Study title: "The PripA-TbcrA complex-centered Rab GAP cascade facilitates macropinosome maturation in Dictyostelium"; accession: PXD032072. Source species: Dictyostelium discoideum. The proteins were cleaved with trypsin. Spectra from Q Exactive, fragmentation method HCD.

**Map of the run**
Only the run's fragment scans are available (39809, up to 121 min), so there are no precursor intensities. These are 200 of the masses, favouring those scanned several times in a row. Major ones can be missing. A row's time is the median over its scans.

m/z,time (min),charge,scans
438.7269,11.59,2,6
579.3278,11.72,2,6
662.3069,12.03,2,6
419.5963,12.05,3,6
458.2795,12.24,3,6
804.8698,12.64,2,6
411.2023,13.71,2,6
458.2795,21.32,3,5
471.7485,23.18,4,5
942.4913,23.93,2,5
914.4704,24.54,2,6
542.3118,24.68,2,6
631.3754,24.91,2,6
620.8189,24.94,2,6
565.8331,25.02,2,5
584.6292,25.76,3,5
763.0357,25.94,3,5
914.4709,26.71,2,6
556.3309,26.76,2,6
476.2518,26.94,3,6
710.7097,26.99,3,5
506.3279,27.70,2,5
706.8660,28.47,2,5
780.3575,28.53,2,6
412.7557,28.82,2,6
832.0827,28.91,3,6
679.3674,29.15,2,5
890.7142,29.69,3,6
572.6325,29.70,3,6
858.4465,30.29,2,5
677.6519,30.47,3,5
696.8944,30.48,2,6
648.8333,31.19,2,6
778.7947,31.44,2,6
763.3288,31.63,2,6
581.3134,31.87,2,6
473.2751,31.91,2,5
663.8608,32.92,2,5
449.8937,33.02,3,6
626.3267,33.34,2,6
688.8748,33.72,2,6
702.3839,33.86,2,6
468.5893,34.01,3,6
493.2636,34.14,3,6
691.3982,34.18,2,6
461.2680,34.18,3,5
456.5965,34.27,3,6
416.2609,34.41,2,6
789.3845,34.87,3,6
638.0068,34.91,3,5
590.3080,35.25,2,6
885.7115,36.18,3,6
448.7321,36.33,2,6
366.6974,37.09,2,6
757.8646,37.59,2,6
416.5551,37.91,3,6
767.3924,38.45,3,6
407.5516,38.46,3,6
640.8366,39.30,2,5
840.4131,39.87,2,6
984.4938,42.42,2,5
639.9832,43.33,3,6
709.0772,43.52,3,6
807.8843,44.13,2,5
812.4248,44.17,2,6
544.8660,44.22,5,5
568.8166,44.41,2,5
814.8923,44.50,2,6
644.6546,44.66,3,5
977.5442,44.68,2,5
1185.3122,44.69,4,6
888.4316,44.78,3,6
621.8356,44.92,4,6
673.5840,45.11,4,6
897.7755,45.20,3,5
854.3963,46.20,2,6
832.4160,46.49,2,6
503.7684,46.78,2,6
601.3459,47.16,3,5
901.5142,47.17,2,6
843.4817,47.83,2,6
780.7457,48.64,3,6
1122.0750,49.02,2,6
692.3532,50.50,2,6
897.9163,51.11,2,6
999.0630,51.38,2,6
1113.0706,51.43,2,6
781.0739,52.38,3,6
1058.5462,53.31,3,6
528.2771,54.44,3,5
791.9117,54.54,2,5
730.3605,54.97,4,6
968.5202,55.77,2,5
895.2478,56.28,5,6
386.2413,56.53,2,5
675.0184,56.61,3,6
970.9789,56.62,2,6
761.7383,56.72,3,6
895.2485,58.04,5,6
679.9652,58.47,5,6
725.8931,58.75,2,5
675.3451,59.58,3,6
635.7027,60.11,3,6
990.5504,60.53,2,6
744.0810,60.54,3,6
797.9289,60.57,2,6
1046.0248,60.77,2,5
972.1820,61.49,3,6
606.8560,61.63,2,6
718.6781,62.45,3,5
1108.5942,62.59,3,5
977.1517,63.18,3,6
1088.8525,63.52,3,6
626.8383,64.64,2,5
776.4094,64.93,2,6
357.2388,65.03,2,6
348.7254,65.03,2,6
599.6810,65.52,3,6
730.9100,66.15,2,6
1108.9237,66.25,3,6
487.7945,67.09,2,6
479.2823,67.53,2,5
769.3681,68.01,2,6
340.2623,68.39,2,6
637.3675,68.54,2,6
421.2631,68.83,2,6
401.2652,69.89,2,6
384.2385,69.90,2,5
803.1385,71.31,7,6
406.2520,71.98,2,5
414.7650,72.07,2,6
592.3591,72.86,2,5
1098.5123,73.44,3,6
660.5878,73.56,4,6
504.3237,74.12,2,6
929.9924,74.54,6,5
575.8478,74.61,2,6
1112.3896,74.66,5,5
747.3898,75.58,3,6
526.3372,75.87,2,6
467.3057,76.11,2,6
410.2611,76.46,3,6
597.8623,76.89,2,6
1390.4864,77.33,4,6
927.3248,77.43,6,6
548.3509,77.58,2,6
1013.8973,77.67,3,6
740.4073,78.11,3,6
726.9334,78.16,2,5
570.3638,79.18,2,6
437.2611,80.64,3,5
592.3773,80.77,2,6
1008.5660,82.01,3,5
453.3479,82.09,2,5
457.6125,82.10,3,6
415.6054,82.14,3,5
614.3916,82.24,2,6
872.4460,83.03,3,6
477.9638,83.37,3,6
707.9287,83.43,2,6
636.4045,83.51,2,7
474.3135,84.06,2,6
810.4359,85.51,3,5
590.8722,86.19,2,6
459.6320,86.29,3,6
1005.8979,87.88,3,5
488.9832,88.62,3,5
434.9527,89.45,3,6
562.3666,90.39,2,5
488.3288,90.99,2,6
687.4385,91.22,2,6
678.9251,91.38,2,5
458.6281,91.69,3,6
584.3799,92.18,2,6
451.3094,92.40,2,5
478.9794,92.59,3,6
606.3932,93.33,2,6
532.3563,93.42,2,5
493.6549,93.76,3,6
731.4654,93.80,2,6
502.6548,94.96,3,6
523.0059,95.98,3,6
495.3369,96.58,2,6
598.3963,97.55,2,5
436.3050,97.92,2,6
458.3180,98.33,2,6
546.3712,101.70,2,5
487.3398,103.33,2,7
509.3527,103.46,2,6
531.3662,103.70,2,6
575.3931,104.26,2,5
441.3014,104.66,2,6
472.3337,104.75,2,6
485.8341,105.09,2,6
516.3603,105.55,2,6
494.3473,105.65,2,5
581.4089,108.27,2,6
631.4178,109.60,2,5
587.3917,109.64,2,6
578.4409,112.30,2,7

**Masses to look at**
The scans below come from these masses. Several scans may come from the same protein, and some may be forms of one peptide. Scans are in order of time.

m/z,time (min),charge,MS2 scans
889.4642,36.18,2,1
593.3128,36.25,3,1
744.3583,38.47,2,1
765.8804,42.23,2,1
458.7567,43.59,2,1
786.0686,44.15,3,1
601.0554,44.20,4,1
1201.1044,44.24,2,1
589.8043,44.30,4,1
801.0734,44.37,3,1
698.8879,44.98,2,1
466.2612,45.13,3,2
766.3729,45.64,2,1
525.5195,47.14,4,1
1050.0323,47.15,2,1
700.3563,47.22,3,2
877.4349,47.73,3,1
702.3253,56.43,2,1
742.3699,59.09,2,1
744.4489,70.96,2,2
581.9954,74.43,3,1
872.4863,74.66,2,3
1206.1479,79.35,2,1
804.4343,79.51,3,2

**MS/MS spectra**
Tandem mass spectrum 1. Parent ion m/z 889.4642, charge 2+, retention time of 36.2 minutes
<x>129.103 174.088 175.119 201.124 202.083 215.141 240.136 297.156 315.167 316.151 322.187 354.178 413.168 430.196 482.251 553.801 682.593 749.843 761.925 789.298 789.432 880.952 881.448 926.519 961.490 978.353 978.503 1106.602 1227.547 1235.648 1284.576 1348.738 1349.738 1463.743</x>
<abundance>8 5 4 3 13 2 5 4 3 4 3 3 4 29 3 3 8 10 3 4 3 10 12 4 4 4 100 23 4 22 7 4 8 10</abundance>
Proposed sequence: NSLDIEKPTYTNLNR (0.99)
From: Tubulin alpha chain (tubA, P32255)
Matched peaks: 174.088 is a2 | 175.119 is y1 | 201.124 is internal SL | 202.083 is b2 | 297.156 is b3-H2O | 315.167 is b3 | 316.151 is internal SLD | 413.168 is b4-NH3 | 430.196 is b4 | 553.801 is y9(2+) | 880.952 is parent-NH3(2+) | 881.448 is y7 | 961.490 is y8-NH3 | 978.503 is y8 | 1106.602 is y9 | 1235.648 is y10 | 1348.738 is y11 | 1463.743 is y12

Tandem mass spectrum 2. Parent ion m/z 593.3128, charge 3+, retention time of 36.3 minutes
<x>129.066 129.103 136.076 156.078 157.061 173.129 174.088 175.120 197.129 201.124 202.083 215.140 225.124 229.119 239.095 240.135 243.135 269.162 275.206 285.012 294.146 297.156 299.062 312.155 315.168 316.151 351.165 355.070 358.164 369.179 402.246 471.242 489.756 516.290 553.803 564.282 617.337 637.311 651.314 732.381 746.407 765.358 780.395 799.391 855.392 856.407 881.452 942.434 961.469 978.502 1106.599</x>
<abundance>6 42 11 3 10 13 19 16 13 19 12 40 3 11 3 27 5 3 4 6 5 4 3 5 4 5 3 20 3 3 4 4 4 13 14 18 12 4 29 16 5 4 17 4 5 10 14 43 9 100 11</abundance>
Same neutral mass as scan 1, in a different charge state and at about the same time. Shared peaks include that scan's b2, b3, y1, y7, y8, y9 and y9(2+).
Proposed sequence: NSLDIEKPTYTNLNR (0.99)
From: Tubulin alpha chain (tubA, P32255)
Matched peaks: 136.076 is imm Y | 173.129 is internal SL-CO | 174.088 is a2 | 175.120 is y1 | 201.124 is internal SL | 202.083 is b2 | 215.140 is internal IE-CO | 225.124 is internal IE-H2O | 229.119 is internal LD | 243.135 is internal IE | 297.156 is b3-H2O | 315.168 is b3 | 316.151 is internal SLD | 358.164 is internal DIE | 402.246 is y3 | 489.756 is y8(2+) | 516.290 is y4 | 553.803 is y9(2+) | 617.337 is y5 | 732.381 is y12(2+) | 881.452 is y7 | 961.469 is y8-NH3 | 978.502 is y8 | 1106.599 is y9

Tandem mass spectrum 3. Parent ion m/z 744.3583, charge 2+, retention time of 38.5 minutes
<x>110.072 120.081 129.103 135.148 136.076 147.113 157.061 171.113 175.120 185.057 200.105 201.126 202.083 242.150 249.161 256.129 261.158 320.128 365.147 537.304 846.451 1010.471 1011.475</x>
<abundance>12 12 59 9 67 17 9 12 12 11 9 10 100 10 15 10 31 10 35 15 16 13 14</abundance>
Proposed sequence: SNYLNTEEYINK (0.99)
From: Isocitrate dehydrogenase [NADP], mitochondrial (idhM, Q75JR2)
Matched peaks: 129.103 is y1-H2O | 136.076 is imm Y | 147.113 is y1 | 185.057 is b2-NH3 | 202.083 is b2 | 261.158 is y2 | 365.147 is b3 | 537.304 is y4 | 1010.471 is y8 | 1011.475 is y8 13C

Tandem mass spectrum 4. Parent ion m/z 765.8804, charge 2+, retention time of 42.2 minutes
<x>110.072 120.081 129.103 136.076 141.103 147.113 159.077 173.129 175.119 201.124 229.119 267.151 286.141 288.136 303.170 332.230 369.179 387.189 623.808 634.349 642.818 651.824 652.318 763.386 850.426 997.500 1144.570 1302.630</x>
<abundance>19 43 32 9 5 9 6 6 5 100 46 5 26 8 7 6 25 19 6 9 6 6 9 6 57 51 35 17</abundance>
Proposed sequence: DLGTFFSESTNGKK (0.99)
From: Tubulin alpha chain (tubA, P32255)
Matched peaks: 120.081 is imm F | 129.103 is y1-H2O | 147.113 is y1 | 159.077 is internal GT | 201.124 is a2 | 229.119 is b2 | 286.141 is b3 | 332.230 is y3 | 369.179 is b4-H2O | 387.189 is b4 | 634.349 is y6 | 642.818 is y12-H2O(2+) | 651.824 is y12(2+) | 763.386 is y7 | 850.426 is y8 | 997.500 is y9 | 1144.570 is y10 | 1302.630 is y12

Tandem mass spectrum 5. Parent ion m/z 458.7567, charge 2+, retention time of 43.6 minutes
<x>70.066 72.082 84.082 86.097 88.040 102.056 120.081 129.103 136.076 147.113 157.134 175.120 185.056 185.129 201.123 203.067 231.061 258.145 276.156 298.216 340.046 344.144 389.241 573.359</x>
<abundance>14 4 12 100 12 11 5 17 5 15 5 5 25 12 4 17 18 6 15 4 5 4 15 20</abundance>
Proposed sequence: DDLLALEK (0.99)
From: Tubulin alpha chain (tubA, P32255)
Matched peaks: 84.082 is imm K-NH3 | 86.097 is imm L/I | 88.040 is a1 | 102.056 is imm E | 129.103 is y1-H2O | 147.113 is y1 | 157.134 is internal LA-CO | 185.129 is internal LA | 203.067 is a2 | 231.061 is b2 | 258.145 is y2-H2O | 276.156 is y2 | 298.216 is internal LLA | 344.144 is b3 | 389.241 is y3 | 573.359 is y5

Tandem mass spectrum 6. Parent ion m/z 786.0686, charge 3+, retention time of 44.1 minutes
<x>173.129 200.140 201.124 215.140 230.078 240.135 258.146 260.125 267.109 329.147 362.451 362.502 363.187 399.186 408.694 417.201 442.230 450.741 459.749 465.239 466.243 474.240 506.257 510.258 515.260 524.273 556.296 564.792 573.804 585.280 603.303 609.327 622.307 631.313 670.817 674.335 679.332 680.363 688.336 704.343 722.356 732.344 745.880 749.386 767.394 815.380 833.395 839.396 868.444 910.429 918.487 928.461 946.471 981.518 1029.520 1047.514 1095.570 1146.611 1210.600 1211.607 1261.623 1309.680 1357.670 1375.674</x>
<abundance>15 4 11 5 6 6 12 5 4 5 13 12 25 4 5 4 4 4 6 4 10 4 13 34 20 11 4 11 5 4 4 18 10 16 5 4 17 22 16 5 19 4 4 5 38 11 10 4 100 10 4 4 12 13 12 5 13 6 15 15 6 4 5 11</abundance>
Proposed sequence: EKAHHETITVDNITSAVFSEK (0.99)
From: Tubulin alpha chain (tubA, P32255)
Matched peaks: 173.129 is internal TV-CO | 200.140 is internal KA | 201.124 is internal TV | 215.140 is internal TI | 230.078 is internal DN | 240.135 is b2-H2O | 258.146 is b2 | 260.125 is internal TSA | 267.109 is internal HE | 329.147 is internal VDN | 363.187 is y3 | 417.201 is b7(2+) | 442.230 is internal VDNI | 466.243 is b4 | 510.258 is y4 | 515.260 is b9-H2O(2+) | 524.273 is b9(2+) | 564.792 is b10-H2O(2+) | 573.804 is b10(2+) | 603.303 is b5 | 609.327 is y5 | 622.307 is b11-H2O(2+) | 631.313 is b11(2+) | 679.332 is b12-H2O(2+) | 680.363 is y6 | 688.336 is b12(2+) | 732.344 is b6 | 749.386 is y7-H2O | 767.394 is y7 | 815.380 is b7-H2O | 833.395 is b7 | 868.444 is y8 | 918.487 is a8 | 928.461 is b8-H2O | 946.471 is b8 | 981.518 is y9 | 1029.520 is b9-H2O | 1047.514 is b9 | 1095.570 is y10 | 1210.600 is y11 | 1211.607 is y11 13C | 1261.623 is b11 | 1309.680 is y12 | 1357.670 is b12-H2O | 1375.674 is b12

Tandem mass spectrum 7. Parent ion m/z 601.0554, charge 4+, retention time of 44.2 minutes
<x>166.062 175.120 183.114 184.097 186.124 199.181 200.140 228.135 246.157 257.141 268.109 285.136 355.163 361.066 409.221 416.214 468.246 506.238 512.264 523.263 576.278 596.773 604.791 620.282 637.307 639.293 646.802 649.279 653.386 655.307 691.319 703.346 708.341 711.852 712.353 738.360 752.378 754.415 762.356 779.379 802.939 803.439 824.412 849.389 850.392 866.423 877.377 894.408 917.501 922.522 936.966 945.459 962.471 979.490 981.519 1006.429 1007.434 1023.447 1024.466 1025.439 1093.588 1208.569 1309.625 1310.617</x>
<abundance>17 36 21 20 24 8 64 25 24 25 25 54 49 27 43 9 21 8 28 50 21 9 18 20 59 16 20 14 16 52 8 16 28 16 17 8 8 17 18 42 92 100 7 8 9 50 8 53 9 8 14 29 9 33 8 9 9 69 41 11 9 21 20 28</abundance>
Proposed sequence: NLFHPEQLITGKEDAANNYAR (0.99)
From: Tubulin alpha chain (tubA, P32255)
Matched peaks: 175.120 is y1 | 186.124 is internal GK | 200.140 is a2 | 228.135 is b2 | 246.157 is y2 | 257.141 is internal FH-CO | 285.136 is internal FH | 355.163 is internal PEQ | 409.221 is y3 | 416.214 is internal TGKE | 468.246 is internal PEQL | 506.238 is y4-NH3 | 512.264 is b4 | 523.263 is y4 | 576.278 is y10(2+) | 604.791 is y11(2+) | 620.282 is y5-NH3 | 637.307 is y5 | 646.802 is y12-NH3(2+) | 655.307 is y12(2+) | 691.319 is y6-NH3 | 703.346 is y13-NH3(2+) | 708.341 is y6 | 711.852 is y13(2+) | 712.353 is y13(2+) 13C | 738.360 is b6 | 762.356 is y7-NH3 | 779.379 is y7 | 849.389 is b7-NH3 | 866.423 is b7 | 877.377 is y8-NH3 | 894.408 is y8 | 936.966 is y17-NH3(2+) | 962.471 is b8-NH3 | 979.490 is b8 | 1006.429 is y9-NH3 | 1007.434 is y9-NH3 13C | 1023.447 is y9 | 1208.569 is y11 | 1309.625 is y12 | 1310.617 is y12 13C

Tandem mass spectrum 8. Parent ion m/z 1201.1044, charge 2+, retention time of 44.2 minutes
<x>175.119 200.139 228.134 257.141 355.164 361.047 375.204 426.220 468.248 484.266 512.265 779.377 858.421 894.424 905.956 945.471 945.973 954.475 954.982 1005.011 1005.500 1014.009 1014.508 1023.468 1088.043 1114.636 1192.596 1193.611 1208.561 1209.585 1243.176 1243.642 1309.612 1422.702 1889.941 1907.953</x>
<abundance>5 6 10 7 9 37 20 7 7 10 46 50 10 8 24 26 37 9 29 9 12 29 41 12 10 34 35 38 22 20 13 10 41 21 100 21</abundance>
Same neutral mass as scan 7, in a different charge state and at about the same time. Shared peaks include that scan's b2, b4, y1, y7, y8, y9, y11 and y12.
Proposed sequence: NLFHPEQLITGKEDAANNYAR (0.99)
From: Tubulin alpha chain (tubA, P32255)
Matched peaks: 175.119 is y1 | 200.139 is a2 | 228.134 is b2 | 355.164 is internal PEQ | 375.204 is b3 | 468.248 is internal PEQL | 484.266 is a4 | 512.265 is b4 | 779.377 is y7 | 894.424 is y8 | 945.471 is y17(2+) | 945.973 is y17(2+) 13C | 1005.011 is y18-H2O(2+) | 1005.500 is y18-NH3(2+) | 1014.009 is y18(2+) | 1014.508 is y18(2+) 13C | 1023.468 is y9 | 1192.596 is parent-NH3(2+) | 1193.611 is b10 | 1208.561 is y11 | 1309.612 is y12 | 1422.702 is y13 | 1889.941 is y17

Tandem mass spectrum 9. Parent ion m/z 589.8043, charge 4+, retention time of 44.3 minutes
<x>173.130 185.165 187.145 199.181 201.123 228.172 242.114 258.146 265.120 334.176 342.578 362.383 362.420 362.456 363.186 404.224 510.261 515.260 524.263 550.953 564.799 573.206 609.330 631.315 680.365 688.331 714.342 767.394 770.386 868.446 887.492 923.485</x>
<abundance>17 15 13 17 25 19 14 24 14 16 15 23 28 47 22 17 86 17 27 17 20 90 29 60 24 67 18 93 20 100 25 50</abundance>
Same neutral mass as scan 6, at another charge and at about the same time. Recurring here: scan 6's b11(2+), b12(2+), y3, y4, y5, y6, y7 and y8.
Proposed sequence: EKAHHETITVDNITSAVFSEK (0.99)
From: Tubulin alpha chain (tubA, P32255)
Matched peaks: 173.130 is internal TV-CO | 201.123 is internal TV | 258.146 is b2 | 334.176 is internal VFS | 363.186 is y3 | 510.261 is y4 | 515.260 is b9-H2O(2+) | 524.263 is b9(2+) | 564.799 is b10-H2O(2+) | 609.330 is y5 | 631.315 is b11(2+) | 680.365 is y6 | 688.331 is b12(2+) | 714.342 is b6-H2O | 767.394 is y7 | 868.446 is y8

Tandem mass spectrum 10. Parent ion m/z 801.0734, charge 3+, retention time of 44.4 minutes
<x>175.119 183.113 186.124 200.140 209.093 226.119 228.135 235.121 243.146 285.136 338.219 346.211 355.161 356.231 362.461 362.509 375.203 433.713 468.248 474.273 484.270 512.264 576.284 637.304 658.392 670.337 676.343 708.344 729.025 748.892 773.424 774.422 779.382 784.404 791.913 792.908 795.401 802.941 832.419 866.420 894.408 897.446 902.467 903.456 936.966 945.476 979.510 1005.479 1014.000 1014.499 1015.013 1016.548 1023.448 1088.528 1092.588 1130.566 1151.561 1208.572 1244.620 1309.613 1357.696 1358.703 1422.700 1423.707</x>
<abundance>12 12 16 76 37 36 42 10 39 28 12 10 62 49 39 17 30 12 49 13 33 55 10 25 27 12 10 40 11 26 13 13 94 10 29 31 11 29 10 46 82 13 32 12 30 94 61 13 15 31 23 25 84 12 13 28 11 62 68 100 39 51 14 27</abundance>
Same neutral mass as scan 8, at another charge and at about the same time. The peaks in common include that scan's y7, y8, y9, y11, y12, y13, y17(2+) and y18(2+).
Proposed sequence: NLFHPEQLITGKEDAANNYAR (0.99)
From: Tubulin alpha chain (tubA, P32255)
Matched peaks: 175.119 is y1 | 186.124 is internal GK | 200.140 is a2 | 228.135 is b2 | 235.121 is internal HP | 285.136 is internal FH | 355.161 is internal PEQ | 375.203 is b3 | 433.713 is b7(2+) | 468.248 is internal PEQL | 484.270 is a4 | 512.264 is b4 | 576.284 is y10(2+) | 637.304 is y5 | 676.343 is y18(3+) | 708.344 is y6 | 779.382 is y7 | 795.401 is parent-NH3(3+) | 832.419 is y15(2+) | 866.420 is b7 | 894.408 is y8 | 936.966 is y17-NH3(2+) | 945.476 is y17(2+) | 979.510 is b8 | 1005.479 is y18-NH3(2+) | 1014.000 is y18(2+) | 1014.499 is y18(2+) 13C | 1023.448 is y9 | 1092.588 is b9 | 1151.561 is y10 | 1208.572 is y11 | 1309.613 is y12 | 1422.700 is y13
Probable co-eluting peptide: NKLNDLEDALQQAK (2+), giving 243.146 is b2 | 346.211 is y3 | 356.231 is b3 | 658.392 is y6 | 1130.566 is y10 | 1244.620 is y11 | 1357.696 is y12

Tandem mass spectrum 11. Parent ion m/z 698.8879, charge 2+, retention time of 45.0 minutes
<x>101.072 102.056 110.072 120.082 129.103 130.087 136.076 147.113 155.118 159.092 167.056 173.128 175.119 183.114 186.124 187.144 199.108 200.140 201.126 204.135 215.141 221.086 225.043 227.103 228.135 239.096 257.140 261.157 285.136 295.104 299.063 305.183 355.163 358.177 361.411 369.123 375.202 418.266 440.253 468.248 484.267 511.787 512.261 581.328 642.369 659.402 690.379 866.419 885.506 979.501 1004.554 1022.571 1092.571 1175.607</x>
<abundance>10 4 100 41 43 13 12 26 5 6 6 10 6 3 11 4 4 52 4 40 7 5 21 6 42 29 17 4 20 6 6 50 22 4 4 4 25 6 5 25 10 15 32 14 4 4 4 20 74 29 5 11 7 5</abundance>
Relative to scan 7, this peptide measures about 1004.43 Da lighter. The peaks in common include that scan's b2, b4, b7 and b8. Moved by the same mass: scan 7's y11 to 204.135 (y2 here).
Proposed sequence: NLFHPEQLITGK (0.99)
From: Tubulin alpha chain (tubA, P32255)
Matched peaks: 101.072 is imm Q | 102.056 is imm E | 110.072 is imm H | 120.082 is imm F | 129.103 is y1-H2O | 130.087 is y1-NH3 | 147.113 is y1 | 186.124 is y2-H2O | 187.144 is internal IT-CO | 199.108 is internal PE-CO | 200.140 is a2 | 204.135 is y2 | 215.141 is internal IT | 227.103 is internal PE | 228.135 is b2 | 257.140 is internal FH-CO | 285.136 is internal FH | 305.183 is y3 | 355.163 is internal PEQ | 358.177 is b3-NH3 | 375.202 is b3 | 418.266 is y4 | 468.248 is internal PEQL | 484.267 is a4 | 511.787 is y9(2+) | 512.261 is b4 | 581.328 is internal PEQLI | 659.402 is y6 | 690.379 is parent-NH3(2+) | 866.419 is b7 | 885.506 is y8 | 979.501 is b8 | 1004.554 is y9-H2O | 1022.571 is y9

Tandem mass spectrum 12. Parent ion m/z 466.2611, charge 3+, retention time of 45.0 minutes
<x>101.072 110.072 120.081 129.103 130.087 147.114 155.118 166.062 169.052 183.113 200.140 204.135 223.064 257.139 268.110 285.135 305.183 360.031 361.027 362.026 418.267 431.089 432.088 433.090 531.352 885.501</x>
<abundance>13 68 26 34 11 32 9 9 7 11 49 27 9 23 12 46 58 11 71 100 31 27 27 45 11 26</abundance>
Same neutral mass as scan 11, in a different charge state and at about the same time. Recurring here: scan 11's y1, y2, y3, y4 and y8.
Proposed sequence: NLFHPEQLITGK (0.99)
From: Tubulin alpha chain (tubA, P32255)
Matched peaks: 101.072 is imm Q | 110.072 is imm H | 120.081 is imm F | 129.103 is y1-H2O | 130.087 is y1-NH3 | 147.114 is y1 | 200.140 is a2 | 204.135 is y2 | 257.139 is internal FH-CO | 285.135 is internal FH | 305.183 is y3 | 418.267 is y4 | 531.352 is y5 | 885.501 is y8

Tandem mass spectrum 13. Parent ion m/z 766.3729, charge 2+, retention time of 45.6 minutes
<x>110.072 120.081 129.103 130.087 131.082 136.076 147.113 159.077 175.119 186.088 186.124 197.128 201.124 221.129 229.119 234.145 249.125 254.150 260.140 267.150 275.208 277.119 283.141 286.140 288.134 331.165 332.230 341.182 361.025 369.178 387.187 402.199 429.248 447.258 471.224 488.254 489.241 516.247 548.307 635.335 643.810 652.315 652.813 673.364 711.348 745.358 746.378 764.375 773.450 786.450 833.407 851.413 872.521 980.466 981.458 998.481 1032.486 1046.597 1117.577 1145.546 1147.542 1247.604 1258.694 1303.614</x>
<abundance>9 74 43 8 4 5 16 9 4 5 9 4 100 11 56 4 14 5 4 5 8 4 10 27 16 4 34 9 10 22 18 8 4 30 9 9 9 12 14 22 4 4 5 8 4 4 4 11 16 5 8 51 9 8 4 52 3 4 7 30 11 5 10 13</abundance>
Compared with scan 4, the neutral mass is about 0.98 Da heavier. Shared peaks include scan 4's b2, b3, b4, y1 and y3. Moved by the same mass: scan 4's y6 to 635.335, y7 to 764.375, y8 to 851.413, y9 to 998.481, y10 to 1145.546.
Proposed sequence: DLGTFFSESTN[Deamidated]GKK (0.99)
From: Tubulin alpha chain (tubA, P32255)
Matched peaks: 120.081 is imm F | 129.103 is y1-H2O | 130.087 is y1-NH3 | 131.082 is internal GT-CO | 147.113 is y1 | 159.077 is internal GT | 186.124 is internal GK | 201.124 is a2 | 221.129 is internal TF-CO | 229.119 is b2 | 249.125 is internal TF | 275.208 is y2 | 286.140 is b3 | 332.230 is y3 | 369.178 is b4-H2O | 387.187 is b4 | 402.199 is internal TN[Deamidated]GK | 429.248 is y4-H2O | 447.258 is y4 | 516.247 is b5-H2O | 548.307 is y5 | 635.335 is y6 | 652.315 is y12(2+) | 652.813 is y12(2+) 13C | 746.378 is y7-H2O | 764.375 is y7 | 833.407 is y8-H2O | 851.413 is y8 | 980.466 is y9-H2O | 981.458 is y9-NH3 | 998.481 is y9 | 1145.546 is y10 | 1303.614 is y12

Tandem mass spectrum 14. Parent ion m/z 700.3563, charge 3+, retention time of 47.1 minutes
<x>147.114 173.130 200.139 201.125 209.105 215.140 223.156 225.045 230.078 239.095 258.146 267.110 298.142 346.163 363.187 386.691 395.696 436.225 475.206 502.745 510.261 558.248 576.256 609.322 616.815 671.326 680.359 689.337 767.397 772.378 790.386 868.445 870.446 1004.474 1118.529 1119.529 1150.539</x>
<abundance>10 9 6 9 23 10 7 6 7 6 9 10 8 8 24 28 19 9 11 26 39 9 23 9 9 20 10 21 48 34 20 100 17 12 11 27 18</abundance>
Compared with scan 6, the neutral mass is about 257.14 Da lighter. The peaks in common include scan 6's y3, y4, y5, y6, y7 and y8. Moved by the same mass: scan 6's b4 to 209.105 (b2 here), b5 to 346.163 (b3 here), b6 to 475.206 (b4 here), b7 to 576.256 (b5 here), b8 to 689.337 (b6 here).
Proposed sequence: AHHETITVDNITSAVFSEK (0.99)
From: Tubulin alpha chain (tubA, P32255)
Matched peaks: 147.114 is y1 | 173.130 is internal TV-CO | 201.125 is internal TV | 209.105 is b2 | 215.140 is internal TI | 230.078 is internal DN | 258.146 is y2-H2O | 267.110 is internal HE | 346.163 is b3 | 363.187 is y3 | 386.691 is b7-H2O(2+) | 395.696 is b7(2+) | 436.225 is b8-H2O(2+) | 475.206 is b4 | 502.745 is b9(2+) | 510.261 is y4 | 558.248 is b5-H2O | 576.256 is b5 | 609.322 is y5 | 671.326 is b6-H2O | 680.359 is y6 | 689.337 is b6 | 767.397 is y7 | 772.378 is b7-H2O | 790.386 is b7 | 868.445 is y8 | 1004.474 is b9 | 1118.529 is b10

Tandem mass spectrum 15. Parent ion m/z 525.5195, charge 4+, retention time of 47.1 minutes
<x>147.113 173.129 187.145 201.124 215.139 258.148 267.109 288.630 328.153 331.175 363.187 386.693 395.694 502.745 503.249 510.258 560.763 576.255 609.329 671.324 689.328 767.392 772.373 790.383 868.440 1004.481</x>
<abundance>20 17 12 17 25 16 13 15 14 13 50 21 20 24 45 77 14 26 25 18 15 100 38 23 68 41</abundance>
Same neutral mass as scan 14, at another charge and at about the same time. Recurring here: scan 14's b9, b9(2+), y1, y3, y4, y5, y7 and y8.
Proposed sequence: AHHETITVDNITSAVFSEK (0.99)
From: Tubulin alpha chain (tubA, P32255)
Matched peaks: 147.113 is y1 | 173.129 is internal TV-CO | 187.145 is internal TI-CO | 201.124 is internal TV | 215.139 is internal TI | 258.148 is y2-H2O | 267.109 is internal HE | 288.630 is b5(2+) | 328.153 is b3-H2O | 363.187 is y3 | 386.693 is b7-H2O(2+) | 395.694 is b7(2+) | 502.745 is b9(2+) | 510.258 is y4 | 576.255 is b5 | 609.329 is y5 | 671.324 is b6-H2O | 689.328 is b6 | 767.392 is y7 | 772.373 is b7-H2O | 790.383 is b7 | 868.440 is y8 | 1004.481 is b9

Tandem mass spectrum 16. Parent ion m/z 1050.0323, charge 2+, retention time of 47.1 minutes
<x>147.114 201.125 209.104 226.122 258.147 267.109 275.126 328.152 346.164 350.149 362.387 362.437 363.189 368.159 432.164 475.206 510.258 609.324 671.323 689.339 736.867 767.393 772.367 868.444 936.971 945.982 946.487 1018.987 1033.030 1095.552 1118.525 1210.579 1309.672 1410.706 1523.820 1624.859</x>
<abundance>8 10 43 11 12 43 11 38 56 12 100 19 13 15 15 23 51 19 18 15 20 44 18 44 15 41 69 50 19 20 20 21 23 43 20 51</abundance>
Same neutral mass as scan 15, in a different charge state and at about the same time. The peaks in common include that scan's b6, y1, y3, y4, y5, y7 and y8.
Proposed sequence: AHHETITVDNITSAVFSEK (0.99)
From: Tubulin alpha chain (tubA, P32255)
Matched peaks: 147.114 is y1 | 201.125 is internal TV | 209.104 is b2 | 258.147 is y2-H2O | 267.109 is internal HE | 275.126 is internal HH | 328.152 is b3-H2O | 346.164 is b3 | 350.149 is internal HET-H2O | 363.189 is y3 | 368.159 is internal HET | 475.206 is b4 | 510.258 is y4 | 609.324 is y5 | 671.323 is b6-H2O | 689.339 is b6 | 736.867 is b14-H2O(2+) | 767.393 is y7 | 772.367 is b7-H2O | 868.444 is y8 | 936.971 is y17-H2O(2+) | 945.982 is y17(2+) | 946.487 is y17(2+) 13C | 1095.552 is y10 | 1118.525 is b10 | 1210.579 is y11 | 1309.672 is y12 | 1410.706 is y13 | 1523.820 is y14 | 1624.859 is y15

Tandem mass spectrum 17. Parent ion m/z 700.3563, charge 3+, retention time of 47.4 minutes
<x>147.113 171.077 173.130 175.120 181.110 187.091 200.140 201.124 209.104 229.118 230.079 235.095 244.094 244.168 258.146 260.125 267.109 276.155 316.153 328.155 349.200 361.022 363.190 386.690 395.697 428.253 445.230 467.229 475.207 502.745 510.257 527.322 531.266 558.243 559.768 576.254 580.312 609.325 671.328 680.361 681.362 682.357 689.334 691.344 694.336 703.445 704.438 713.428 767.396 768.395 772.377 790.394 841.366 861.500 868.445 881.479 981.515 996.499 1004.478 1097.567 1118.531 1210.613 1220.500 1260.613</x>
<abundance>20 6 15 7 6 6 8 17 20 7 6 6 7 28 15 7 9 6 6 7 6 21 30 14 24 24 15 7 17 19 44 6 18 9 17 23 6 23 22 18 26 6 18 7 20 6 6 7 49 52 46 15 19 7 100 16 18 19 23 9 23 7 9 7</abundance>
Same precursor as scan 14 and at about the same time. Shared peaks include that scan's b10, y1, y3, y4, y5, y6, y7 and y8.
Proposed sequence: AHHETITVDNITSAVFSEK (0.99)
From: Tubulin alpha chain (tubA, P32255)
Matched peaks: 147.113 is y1 | 173.130 is internal TV-CO | 181.110 is a2 | 201.124 is internal TV | 209.104 is b2 | 230.079 is internal DN | 258.146 is y2-H2O | 260.125 is internal TSA | 267.109 is internal HE | 276.155 is y2 | 316.153 is internal TVD | 328.155 is b3-H2O | 363.190 is y3 | 386.690 is b7-H2O(2+) | 395.697 is b7(2+) | 445.230 is b8(2+) | 475.207 is b4 | 502.745 is b9(2+) | 510.257 is y4 | 558.243 is b5-H2O | 559.768 is b10(2+) | 576.254 is b5 | 609.325 is y5 | 671.328 is b6-H2O | 680.361 is y6 | 689.334 is b6 | 767.396 is y7 | 772.377 is b7-H2O | 790.394 is b7 | 868.445 is y8 | 981.515 is y9 | 1004.478 is b9 | 1118.531 is b10 | 1210.613 is y11

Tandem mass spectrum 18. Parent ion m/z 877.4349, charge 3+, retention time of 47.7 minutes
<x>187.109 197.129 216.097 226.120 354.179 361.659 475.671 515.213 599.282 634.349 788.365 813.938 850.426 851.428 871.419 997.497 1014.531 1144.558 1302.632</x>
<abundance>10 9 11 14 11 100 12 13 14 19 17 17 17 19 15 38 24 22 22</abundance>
Against scan 4, this peptide measures about 1099.54 Da heavier. The peaks in common include scan 4's y6, y8, y9, y10 and y12.
Proposed sequence: QSSDVNNLNKDLGTFFSESTNGKK (0.90)
From: Tubulin alpha chain (tubA, P32255)
Matched peaks: 216.097 is b2 | 599.282 is b11-H2O(2+) | 634.349 is y6 | 850.426 is y8 | 871.419 is parent-H2O(3+) | 997.497 is y9 | 1144.558 is y10 | 1302.632 is y12

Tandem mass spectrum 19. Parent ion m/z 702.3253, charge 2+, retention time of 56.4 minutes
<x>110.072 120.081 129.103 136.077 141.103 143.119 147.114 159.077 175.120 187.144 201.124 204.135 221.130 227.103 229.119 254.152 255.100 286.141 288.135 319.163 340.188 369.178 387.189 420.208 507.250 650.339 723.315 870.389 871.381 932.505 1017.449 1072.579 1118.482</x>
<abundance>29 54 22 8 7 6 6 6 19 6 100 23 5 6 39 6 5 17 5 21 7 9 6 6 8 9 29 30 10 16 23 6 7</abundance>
Relative to scan 13, the neutral mass is about 128.10 Da lighter. The peaks in common include scan 13's b2, b3, b4 and y1. Moved by the same mass: scan 13's y3 to 204.135 (y2 here), y4 to 319.163 (y3 here), y5 to 420.208 (y4 here), y6 to 507.250 (y5 here), y8 to 723.315 (y7 here).
Proposed sequence: DLGTFFSESTN[Deamidated]GK (0.99)
From: Tubulin alpha chain (tubA, P32255)
Matched peaks: 120.081 is imm F | 129.103 is y1-H2O | 147.114 is y1 | 159.077 is internal GT | 201.124 is a2 | 204.135 is y2 | 229.119 is b2 | 286.141 is b3 | 319.163 is y3 | 369.178 is b4-H2O | 387.189 is b4 | 420.208 is y4 | 507.250 is y5 | 723.315 is y7 | 870.389 is y8 | 1017.449 is y9

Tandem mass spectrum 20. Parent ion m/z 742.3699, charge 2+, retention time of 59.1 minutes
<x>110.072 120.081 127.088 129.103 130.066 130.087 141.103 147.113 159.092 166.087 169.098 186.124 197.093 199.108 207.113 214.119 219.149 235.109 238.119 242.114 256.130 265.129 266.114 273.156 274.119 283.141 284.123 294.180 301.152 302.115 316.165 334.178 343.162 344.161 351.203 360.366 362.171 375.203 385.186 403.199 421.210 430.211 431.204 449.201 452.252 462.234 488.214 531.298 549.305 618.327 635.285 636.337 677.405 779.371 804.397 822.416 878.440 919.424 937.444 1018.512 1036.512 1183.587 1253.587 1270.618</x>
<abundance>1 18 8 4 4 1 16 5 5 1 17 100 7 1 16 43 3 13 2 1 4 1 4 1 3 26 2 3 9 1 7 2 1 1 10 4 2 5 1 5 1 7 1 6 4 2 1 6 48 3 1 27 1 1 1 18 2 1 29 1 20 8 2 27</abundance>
Proposed sequence: NVSFVDWSPTGFK (0.99)
From: Tubulin alpha chain (tubA, P32255)
Matched peaks: 120.081 is imm F | 129.103 is y1-H2O | 130.087 is y1-NH3 | 147.113 is y1 | 159.092 is imm W | 186.124 is a2 | 197.093 is b2-NH3 | 199.108 is internal PT | 207.113 is internal SF-CO | 214.119 is b2 | 235.109 is internal SF | 238.119 is internal PTG-H2O | 256.130 is internal PTG | 273.156 is a3 | 274.119 is internal WS | 283.141 is b3-H2O | 284.123 is b3-NH3 | 294.180 is y2 | 301.152 is b3 | 302.115 is internal DW | 334.178 is y3-NH3 | 343.162 is internal SPTG | 351.203 is y3 | 362.171 is internal FVD | 403.199 is y7-NH3(2+) | 430.211 is b4-H2O | 449.201 is internal SFVD | 452.252 is y4 | 488.214 is internal VDWS | 531.298 is y5-H2O | 549.305 is y5 | 618.327 is y6-H2O | 636.337 is y6 | 822.416 is y7 | 937.444 is y8 | 1036.512 is y9 | 1183.587 is y10 | 1253.587 is y11-NH3 | 1270.618 is y11

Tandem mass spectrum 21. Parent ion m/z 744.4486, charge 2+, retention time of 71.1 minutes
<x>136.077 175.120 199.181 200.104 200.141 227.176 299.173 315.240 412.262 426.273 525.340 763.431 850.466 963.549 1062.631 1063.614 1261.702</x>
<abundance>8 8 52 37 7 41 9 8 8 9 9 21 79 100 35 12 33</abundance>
Proposed sequence: LIAQVISSLTSSLR (0.90)
From: Tubulin alpha chain (tubA, P32255)
Matched peaks: 175.120 is y1 | 199.181 is a2 | 200.104 is internal AQ | 227.176 is b2 | 299.173 is internal AQV | 426.273 is b4 | 525.340 is b5 | 763.431 is y7 | 850.466 is y8 | 963.549 is y9 | 1062.631 is y10 | 1261.702 is y12

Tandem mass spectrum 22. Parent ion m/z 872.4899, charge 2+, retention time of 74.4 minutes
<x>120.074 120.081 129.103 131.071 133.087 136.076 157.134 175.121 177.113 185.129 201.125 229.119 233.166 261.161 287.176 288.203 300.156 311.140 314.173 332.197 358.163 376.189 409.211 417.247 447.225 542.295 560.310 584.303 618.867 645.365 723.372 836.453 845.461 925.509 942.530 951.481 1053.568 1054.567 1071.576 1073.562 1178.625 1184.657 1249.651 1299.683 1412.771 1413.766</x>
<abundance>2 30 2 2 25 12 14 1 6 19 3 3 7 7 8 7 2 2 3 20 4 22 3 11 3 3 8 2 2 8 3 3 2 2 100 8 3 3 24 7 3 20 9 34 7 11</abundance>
Proposed sequence: AIFLDLEPTVIDEIR (0.99)
From: Tubulin alpha chain (tubA, P32255)
Matched peaks: 120.081 is imm F | 157.134 is a2 | 175.121 is y1 | 185.129 is b2 | 201.125 is internal TV | 229.119 is internal LD | 233.166 is internal IF-CO | 261.161 is internal IF | 288.203 is y2 | 332.197 is b3 | 358.163 is internal DLE | 376.189 is internal FLD | 417.247 is y3 | 542.295 is b5-H2O | 560.310 is b5 | 645.365 is y5 | 925.509 is y8-NH3 | 942.530 is y8 | 1053.568 is y9-H2O | 1054.567 is y9-H2O 13C | 1071.576 is y9 | 1184.657 is y10 | 1299.683 is y11 | 1412.771 is y12 | 1413.766 is y12 13C
Probable co-eluting peptide: EGYFANIDINSLFDK (2+), giving 409.211 is y3 | 723.372 is y6 | 836.453 is y7 | 951.481 is y8 | 1249.651 is y11

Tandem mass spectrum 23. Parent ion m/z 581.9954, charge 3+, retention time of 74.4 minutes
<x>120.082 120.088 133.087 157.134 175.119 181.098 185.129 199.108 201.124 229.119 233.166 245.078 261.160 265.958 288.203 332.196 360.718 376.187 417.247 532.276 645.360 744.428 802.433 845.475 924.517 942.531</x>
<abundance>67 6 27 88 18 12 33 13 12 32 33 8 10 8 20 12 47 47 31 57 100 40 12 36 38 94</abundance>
The same neutral mass as scan 22, at another charge and at about the same time. The peaks in common include that scan's b2, b3, y1, y2, y3, y5 and y8.
Proposed sequence: AIFLDLEPTVIDEIR (0.99)
From: Tubulin alpha chain (tubA, P32255)
Matched peaks: 120.082 is imm F | 157.134 is a2 | 175.119 is y1 | 181.098 is internal PT-H2O | 185.129 is b2 | 199.108 is internal PT | 201.124 is internal TV | 229.119 is internal LD | 233.166 is internal IF-CO | 245.078 is internal DE | 261.160 is internal IF | 288.203 is y2 | 332.196 is b3 | 376.187 is internal FLD | 417.247 is y3 | 532.276 is y4 | 645.360 is y5 | 744.428 is y6 | 802.433 is b7 | 845.475 is y7 | 924.517 is y8-H2O | 942.531 is y8

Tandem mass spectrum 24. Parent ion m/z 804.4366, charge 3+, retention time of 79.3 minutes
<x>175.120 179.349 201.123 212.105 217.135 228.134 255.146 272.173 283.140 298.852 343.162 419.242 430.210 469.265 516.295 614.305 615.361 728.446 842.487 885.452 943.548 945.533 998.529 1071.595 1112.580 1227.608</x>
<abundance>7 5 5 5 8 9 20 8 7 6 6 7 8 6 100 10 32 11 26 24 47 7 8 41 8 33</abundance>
Proposed sequence: FPGQLNLDINDIQTNLVPFPR (0.99)
From: Tubulin alpha chain (tubA, P32255)
Matched peaks: 175.120 is y1 | 217.135 is a2 | 228.134 is internal LN | 255.146 is y2-NH3 | 272.173 is y2 | 283.140 is internal PGQ | 343.162 is internal NLD | 419.242 is y3 | 430.210 is b4 | 516.295 is y4 | 615.361 is y5 | 728.446 is y6 | 842.487 is y7 | 885.452 is b8 | 943.548 is y8 | 998.529 is b9 | 1071.595 is y9 | 1112.580 is b10 | 1227.608 is b11

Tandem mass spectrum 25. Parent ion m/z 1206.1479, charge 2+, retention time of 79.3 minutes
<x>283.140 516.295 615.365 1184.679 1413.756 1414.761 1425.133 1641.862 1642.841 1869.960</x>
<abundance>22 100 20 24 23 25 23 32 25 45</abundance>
Proposed sequence: FPGQLNLDINDIQTNLVPFPR (0.90)
From: Tubulin alpha chain (tubA, P32255)
Matched peaks: 283.140 is internal PGQ | 516.295 is y4 | 615.365 is y5 | 1184.679 is y10 | 1413.756 is y12 | 1414.761 is y12 13C | 1641.862 is y14

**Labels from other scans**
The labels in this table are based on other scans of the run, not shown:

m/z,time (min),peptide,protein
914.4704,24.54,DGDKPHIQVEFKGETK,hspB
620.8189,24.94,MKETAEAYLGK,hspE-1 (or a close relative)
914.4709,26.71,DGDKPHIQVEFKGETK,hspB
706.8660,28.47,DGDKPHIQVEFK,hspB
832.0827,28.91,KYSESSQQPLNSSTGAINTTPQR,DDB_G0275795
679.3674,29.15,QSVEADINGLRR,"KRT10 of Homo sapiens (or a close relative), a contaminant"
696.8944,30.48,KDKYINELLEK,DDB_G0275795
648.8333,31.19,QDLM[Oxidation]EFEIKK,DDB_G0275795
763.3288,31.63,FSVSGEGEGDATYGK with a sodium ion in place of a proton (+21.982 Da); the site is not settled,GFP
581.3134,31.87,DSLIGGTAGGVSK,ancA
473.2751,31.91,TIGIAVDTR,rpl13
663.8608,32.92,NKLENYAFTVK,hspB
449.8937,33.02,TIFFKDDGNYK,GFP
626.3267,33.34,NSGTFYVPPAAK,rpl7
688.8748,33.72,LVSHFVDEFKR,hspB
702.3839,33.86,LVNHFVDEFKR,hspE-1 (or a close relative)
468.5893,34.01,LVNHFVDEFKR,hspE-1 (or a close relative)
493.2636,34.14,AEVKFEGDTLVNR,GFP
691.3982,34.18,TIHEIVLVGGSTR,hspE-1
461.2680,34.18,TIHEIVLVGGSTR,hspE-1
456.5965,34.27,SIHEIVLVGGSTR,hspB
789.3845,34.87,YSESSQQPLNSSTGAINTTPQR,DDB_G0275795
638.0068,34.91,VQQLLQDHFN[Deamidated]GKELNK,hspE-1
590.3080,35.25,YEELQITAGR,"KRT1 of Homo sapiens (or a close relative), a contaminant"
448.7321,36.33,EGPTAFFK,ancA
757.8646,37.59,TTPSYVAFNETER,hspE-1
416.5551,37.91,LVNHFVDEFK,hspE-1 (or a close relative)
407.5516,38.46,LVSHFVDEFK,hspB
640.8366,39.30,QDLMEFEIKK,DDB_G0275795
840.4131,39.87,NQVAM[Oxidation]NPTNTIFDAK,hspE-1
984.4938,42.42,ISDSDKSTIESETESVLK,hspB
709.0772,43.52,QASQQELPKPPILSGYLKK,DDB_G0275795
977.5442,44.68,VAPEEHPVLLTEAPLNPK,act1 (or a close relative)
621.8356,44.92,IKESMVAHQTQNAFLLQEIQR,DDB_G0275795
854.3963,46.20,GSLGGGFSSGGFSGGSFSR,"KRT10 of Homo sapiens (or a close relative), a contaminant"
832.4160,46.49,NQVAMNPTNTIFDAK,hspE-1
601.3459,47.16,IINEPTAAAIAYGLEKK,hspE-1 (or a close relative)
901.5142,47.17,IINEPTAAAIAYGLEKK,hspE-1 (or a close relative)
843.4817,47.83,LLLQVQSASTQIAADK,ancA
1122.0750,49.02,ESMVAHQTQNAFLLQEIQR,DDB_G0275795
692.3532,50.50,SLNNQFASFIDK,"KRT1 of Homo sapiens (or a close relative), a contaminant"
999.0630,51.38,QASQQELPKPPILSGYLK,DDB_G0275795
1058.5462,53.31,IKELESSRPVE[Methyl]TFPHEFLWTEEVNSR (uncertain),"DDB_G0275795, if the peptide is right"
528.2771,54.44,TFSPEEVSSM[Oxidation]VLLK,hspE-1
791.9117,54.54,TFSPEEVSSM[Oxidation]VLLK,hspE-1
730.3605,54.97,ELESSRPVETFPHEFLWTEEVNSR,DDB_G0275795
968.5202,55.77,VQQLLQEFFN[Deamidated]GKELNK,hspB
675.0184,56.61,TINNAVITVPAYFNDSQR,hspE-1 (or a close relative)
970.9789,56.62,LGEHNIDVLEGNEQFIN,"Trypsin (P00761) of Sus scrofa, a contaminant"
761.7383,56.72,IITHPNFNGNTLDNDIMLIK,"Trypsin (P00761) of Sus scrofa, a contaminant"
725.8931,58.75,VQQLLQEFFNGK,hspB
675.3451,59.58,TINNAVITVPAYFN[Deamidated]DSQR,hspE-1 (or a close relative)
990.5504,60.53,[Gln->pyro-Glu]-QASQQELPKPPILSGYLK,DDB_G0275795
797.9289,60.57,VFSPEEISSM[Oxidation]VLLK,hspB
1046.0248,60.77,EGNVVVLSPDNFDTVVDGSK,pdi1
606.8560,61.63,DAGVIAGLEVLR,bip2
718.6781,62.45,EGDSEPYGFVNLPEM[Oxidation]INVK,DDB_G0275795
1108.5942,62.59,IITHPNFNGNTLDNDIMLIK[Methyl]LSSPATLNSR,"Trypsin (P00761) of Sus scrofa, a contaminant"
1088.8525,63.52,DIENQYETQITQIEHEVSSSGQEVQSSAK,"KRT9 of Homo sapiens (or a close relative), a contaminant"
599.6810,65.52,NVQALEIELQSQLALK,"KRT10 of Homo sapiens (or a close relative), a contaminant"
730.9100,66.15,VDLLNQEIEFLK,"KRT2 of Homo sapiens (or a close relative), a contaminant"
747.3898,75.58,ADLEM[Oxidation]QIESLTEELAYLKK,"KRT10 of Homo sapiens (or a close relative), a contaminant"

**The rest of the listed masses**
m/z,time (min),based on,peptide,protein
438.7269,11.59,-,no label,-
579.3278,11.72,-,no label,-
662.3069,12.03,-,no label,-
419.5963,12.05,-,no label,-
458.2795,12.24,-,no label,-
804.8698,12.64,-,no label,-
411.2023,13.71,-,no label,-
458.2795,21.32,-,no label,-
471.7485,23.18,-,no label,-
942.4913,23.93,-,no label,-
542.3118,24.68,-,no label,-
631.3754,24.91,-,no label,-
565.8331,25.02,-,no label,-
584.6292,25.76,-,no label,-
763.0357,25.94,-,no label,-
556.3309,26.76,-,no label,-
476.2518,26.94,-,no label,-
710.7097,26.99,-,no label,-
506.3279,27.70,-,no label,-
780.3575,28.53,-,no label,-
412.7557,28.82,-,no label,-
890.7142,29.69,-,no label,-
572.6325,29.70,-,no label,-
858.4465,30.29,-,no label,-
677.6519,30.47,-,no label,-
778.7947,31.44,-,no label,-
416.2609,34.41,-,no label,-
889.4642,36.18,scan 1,NSLDIEKPTYTNLNR,tubA
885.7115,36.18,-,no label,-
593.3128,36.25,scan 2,NSLDIEKPTYTNLNR,tubA
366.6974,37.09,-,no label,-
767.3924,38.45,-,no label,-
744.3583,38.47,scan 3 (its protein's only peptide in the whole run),SNYLNTEEYINK,idhM (rests on one peptide)
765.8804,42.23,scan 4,DLGTFFSESTNGKK,tubA
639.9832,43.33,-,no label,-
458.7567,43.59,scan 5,DDLLALEK,tubA
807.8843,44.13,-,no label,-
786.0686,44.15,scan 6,EKAHHETITVDNITSAVFSEK,tubA
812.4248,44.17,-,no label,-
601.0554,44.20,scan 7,NLFHPEQLITGKEDAANNYAR,tubA
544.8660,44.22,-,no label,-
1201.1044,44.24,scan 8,NLFHPEQLITGKEDAANNYAR,tubA
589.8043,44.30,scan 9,EKAHHETITVDNITSAVFSEK,tubA
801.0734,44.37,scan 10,NLFHPEQLITGKEDAANNYAR,tubA
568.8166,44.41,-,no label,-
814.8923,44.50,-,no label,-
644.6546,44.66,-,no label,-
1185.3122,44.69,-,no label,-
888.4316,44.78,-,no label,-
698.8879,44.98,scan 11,NLFHPEQLITGK,tubA
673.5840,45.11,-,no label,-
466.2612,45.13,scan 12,NLFHPEQLITGK,tubA
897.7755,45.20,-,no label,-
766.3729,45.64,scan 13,DLGTFFSESTN[Deamidated]GKK,tubA
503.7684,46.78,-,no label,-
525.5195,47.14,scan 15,AHHETITVDNITSAVFSEK,tubA
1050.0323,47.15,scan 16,AHHETITVDNITSAVFSEK,tubA
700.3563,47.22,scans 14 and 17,AHHETITVDNITSAVFSEK,tubA
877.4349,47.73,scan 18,QSSDVNNLNKDLGTFFSESTNGKK,tubA
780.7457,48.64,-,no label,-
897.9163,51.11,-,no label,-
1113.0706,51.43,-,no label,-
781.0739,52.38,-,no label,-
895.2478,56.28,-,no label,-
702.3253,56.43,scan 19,DLGTFFSESTN[Deamidated]GK,tubA
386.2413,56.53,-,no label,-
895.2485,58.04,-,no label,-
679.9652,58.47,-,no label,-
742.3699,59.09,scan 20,NVSFVDWSPTGFK,tubA
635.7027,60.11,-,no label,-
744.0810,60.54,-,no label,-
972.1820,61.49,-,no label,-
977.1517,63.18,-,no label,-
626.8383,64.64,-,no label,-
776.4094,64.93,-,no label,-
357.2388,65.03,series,"probably a PEG-type polymer or detergent, in a series 44.026 Da apart in neutral mass",-
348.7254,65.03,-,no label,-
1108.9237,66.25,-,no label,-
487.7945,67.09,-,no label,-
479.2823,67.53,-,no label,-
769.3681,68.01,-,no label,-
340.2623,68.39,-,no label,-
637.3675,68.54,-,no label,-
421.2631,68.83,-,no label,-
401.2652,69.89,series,"probably a PEG-type polymer or detergent, in a series 44.026 Da apart in neutral mass",-
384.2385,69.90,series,"probably a PEG-type polymer or detergent, in a series 44.026 Da apart in neutral mass",-
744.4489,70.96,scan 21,LIAQVISSLTSSLR,tubA
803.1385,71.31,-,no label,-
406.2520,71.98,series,"probably a PEG-type polymer or detergent, in a series 44.026 Da apart in neutral mass",-
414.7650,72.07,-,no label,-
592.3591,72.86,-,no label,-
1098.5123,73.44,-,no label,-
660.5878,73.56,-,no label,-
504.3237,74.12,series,"probably a PEG-type polymer or detergent, in a series 44.026 Da apart in neutral mass",-
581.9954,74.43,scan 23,AIFLDLEPTVIDEIR,tubA
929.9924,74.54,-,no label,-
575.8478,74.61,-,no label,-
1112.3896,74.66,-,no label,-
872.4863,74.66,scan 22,AIFLDLEPTVIDEIR,tubA
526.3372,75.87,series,"probably a PEG-type polymer or detergent, in a series 44.026 Da apart in neutral mass",-
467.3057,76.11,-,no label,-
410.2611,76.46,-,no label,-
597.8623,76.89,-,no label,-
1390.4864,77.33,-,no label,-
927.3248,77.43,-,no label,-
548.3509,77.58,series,"probably a PEG-type polymer or detergent, in a series 44.026 Da apart in neutral mass",-
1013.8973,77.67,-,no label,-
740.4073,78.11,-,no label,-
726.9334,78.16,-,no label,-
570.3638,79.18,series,"probably a PEG-type polymer or detergent, in a series 44.026 Da apart in neutral mass",-
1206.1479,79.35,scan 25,FPGQLNLDINDIQTNLVPFPR,tubA
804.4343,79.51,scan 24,FPGQLNLDINDIQTNLVPFPR,tubA
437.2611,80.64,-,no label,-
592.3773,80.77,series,"probably a PEG-type polymer or detergent, in a series 44.026 Da apart in neutral mass",-
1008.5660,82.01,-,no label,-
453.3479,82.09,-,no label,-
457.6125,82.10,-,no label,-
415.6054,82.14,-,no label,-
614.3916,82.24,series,"probably a PEG-type polymer or detergent, in a series 44.026 Da apart in neutral mass",-
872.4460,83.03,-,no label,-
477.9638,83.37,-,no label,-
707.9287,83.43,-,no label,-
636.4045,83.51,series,"probably a PEG-type polymer or detergent, in a series 44.026 Da apart in neutral mass",-
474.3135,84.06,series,"probably a PEG-type polymer or detergent, in a series 44.026 Da apart in neutral mass",-
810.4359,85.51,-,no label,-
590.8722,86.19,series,"probably a PEG-type polymer or detergent, in a series 44.026 Da apart in neutral mass",-
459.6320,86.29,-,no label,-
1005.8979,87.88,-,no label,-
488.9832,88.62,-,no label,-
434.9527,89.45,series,"probably a PEG-type polymer or detergent, in a series 44.026 Da apart in neutral mass",-
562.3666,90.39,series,"probably a PEG-type polymer or detergent, in a series 44.026 Da apart in neutral mass",-
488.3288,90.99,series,"probably a PEG-type polymer or detergent, in a series 44.026 Da apart in neutral mass",-
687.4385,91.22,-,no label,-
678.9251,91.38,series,"probably a PEG-type polymer or detergent, in a series 44.026 Da apart in neutral mass",-
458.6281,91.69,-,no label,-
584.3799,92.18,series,"probably a PEG-type polymer or detergent, in a series 44.026 Da apart in neutral mass",-
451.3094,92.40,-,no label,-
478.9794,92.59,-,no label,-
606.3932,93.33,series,"probably a PEG-type polymer or detergent, in a series 44.026 Da apart in neutral mass",-
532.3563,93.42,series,"probably a PEG-type polymer or detergent, in a series 44.026 Da apart in neutral mass",-
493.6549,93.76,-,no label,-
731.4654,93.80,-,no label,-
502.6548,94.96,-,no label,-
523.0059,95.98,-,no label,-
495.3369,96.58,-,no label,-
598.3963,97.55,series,"probably a PEG-type polymer or detergent, in a series 44.026 Da apart in neutral mass",-
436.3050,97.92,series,"probably a PEG-type polymer or detergent, in a series 44.026 Da apart in neutral mass",-
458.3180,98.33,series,"probably a PEG-type polymer or detergent, in a series 44.026 Da apart in neutral mass",-
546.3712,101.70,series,"probably a PEG-type polymer or detergent, in a series 44.026 Da apart in neutral mass",-
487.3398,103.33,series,"probably a PEG-type polymer or detergent, in a series 44.026 Da apart in neutral mass",-
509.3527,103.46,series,"probably a PEG-type polymer or detergent, in a series 44.026 Da apart in neutral mass",-
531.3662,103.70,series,"probably a PEG-type polymer or detergent, in a series 44.026 Da apart in neutral mass",-
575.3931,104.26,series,"probably a PEG-type polymer or detergent, in a series 44.026 Da apart in neutral mass",-
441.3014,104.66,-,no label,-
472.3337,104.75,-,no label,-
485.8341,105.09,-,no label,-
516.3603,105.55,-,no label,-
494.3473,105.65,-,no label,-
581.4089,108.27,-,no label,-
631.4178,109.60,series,"probably a PEG-type polymer or detergent, in a series 44.026 Da apart in neutral mass",-
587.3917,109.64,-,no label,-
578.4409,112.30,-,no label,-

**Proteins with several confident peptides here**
- Scans 1, 2, 4, 5, 6, 7, 8, 9, 10, 11, 12, 13, 14, 15, 16, 17, 18, 19, 20, 21, 22, 23, 24 and 25: 13 peptides of Tubulin alpha chain (tubA, P32255). These scans cover residues 43-66, 71-85, 91-111, 222-271, 286-306, 349-361 and 432-439 of its 457 residues.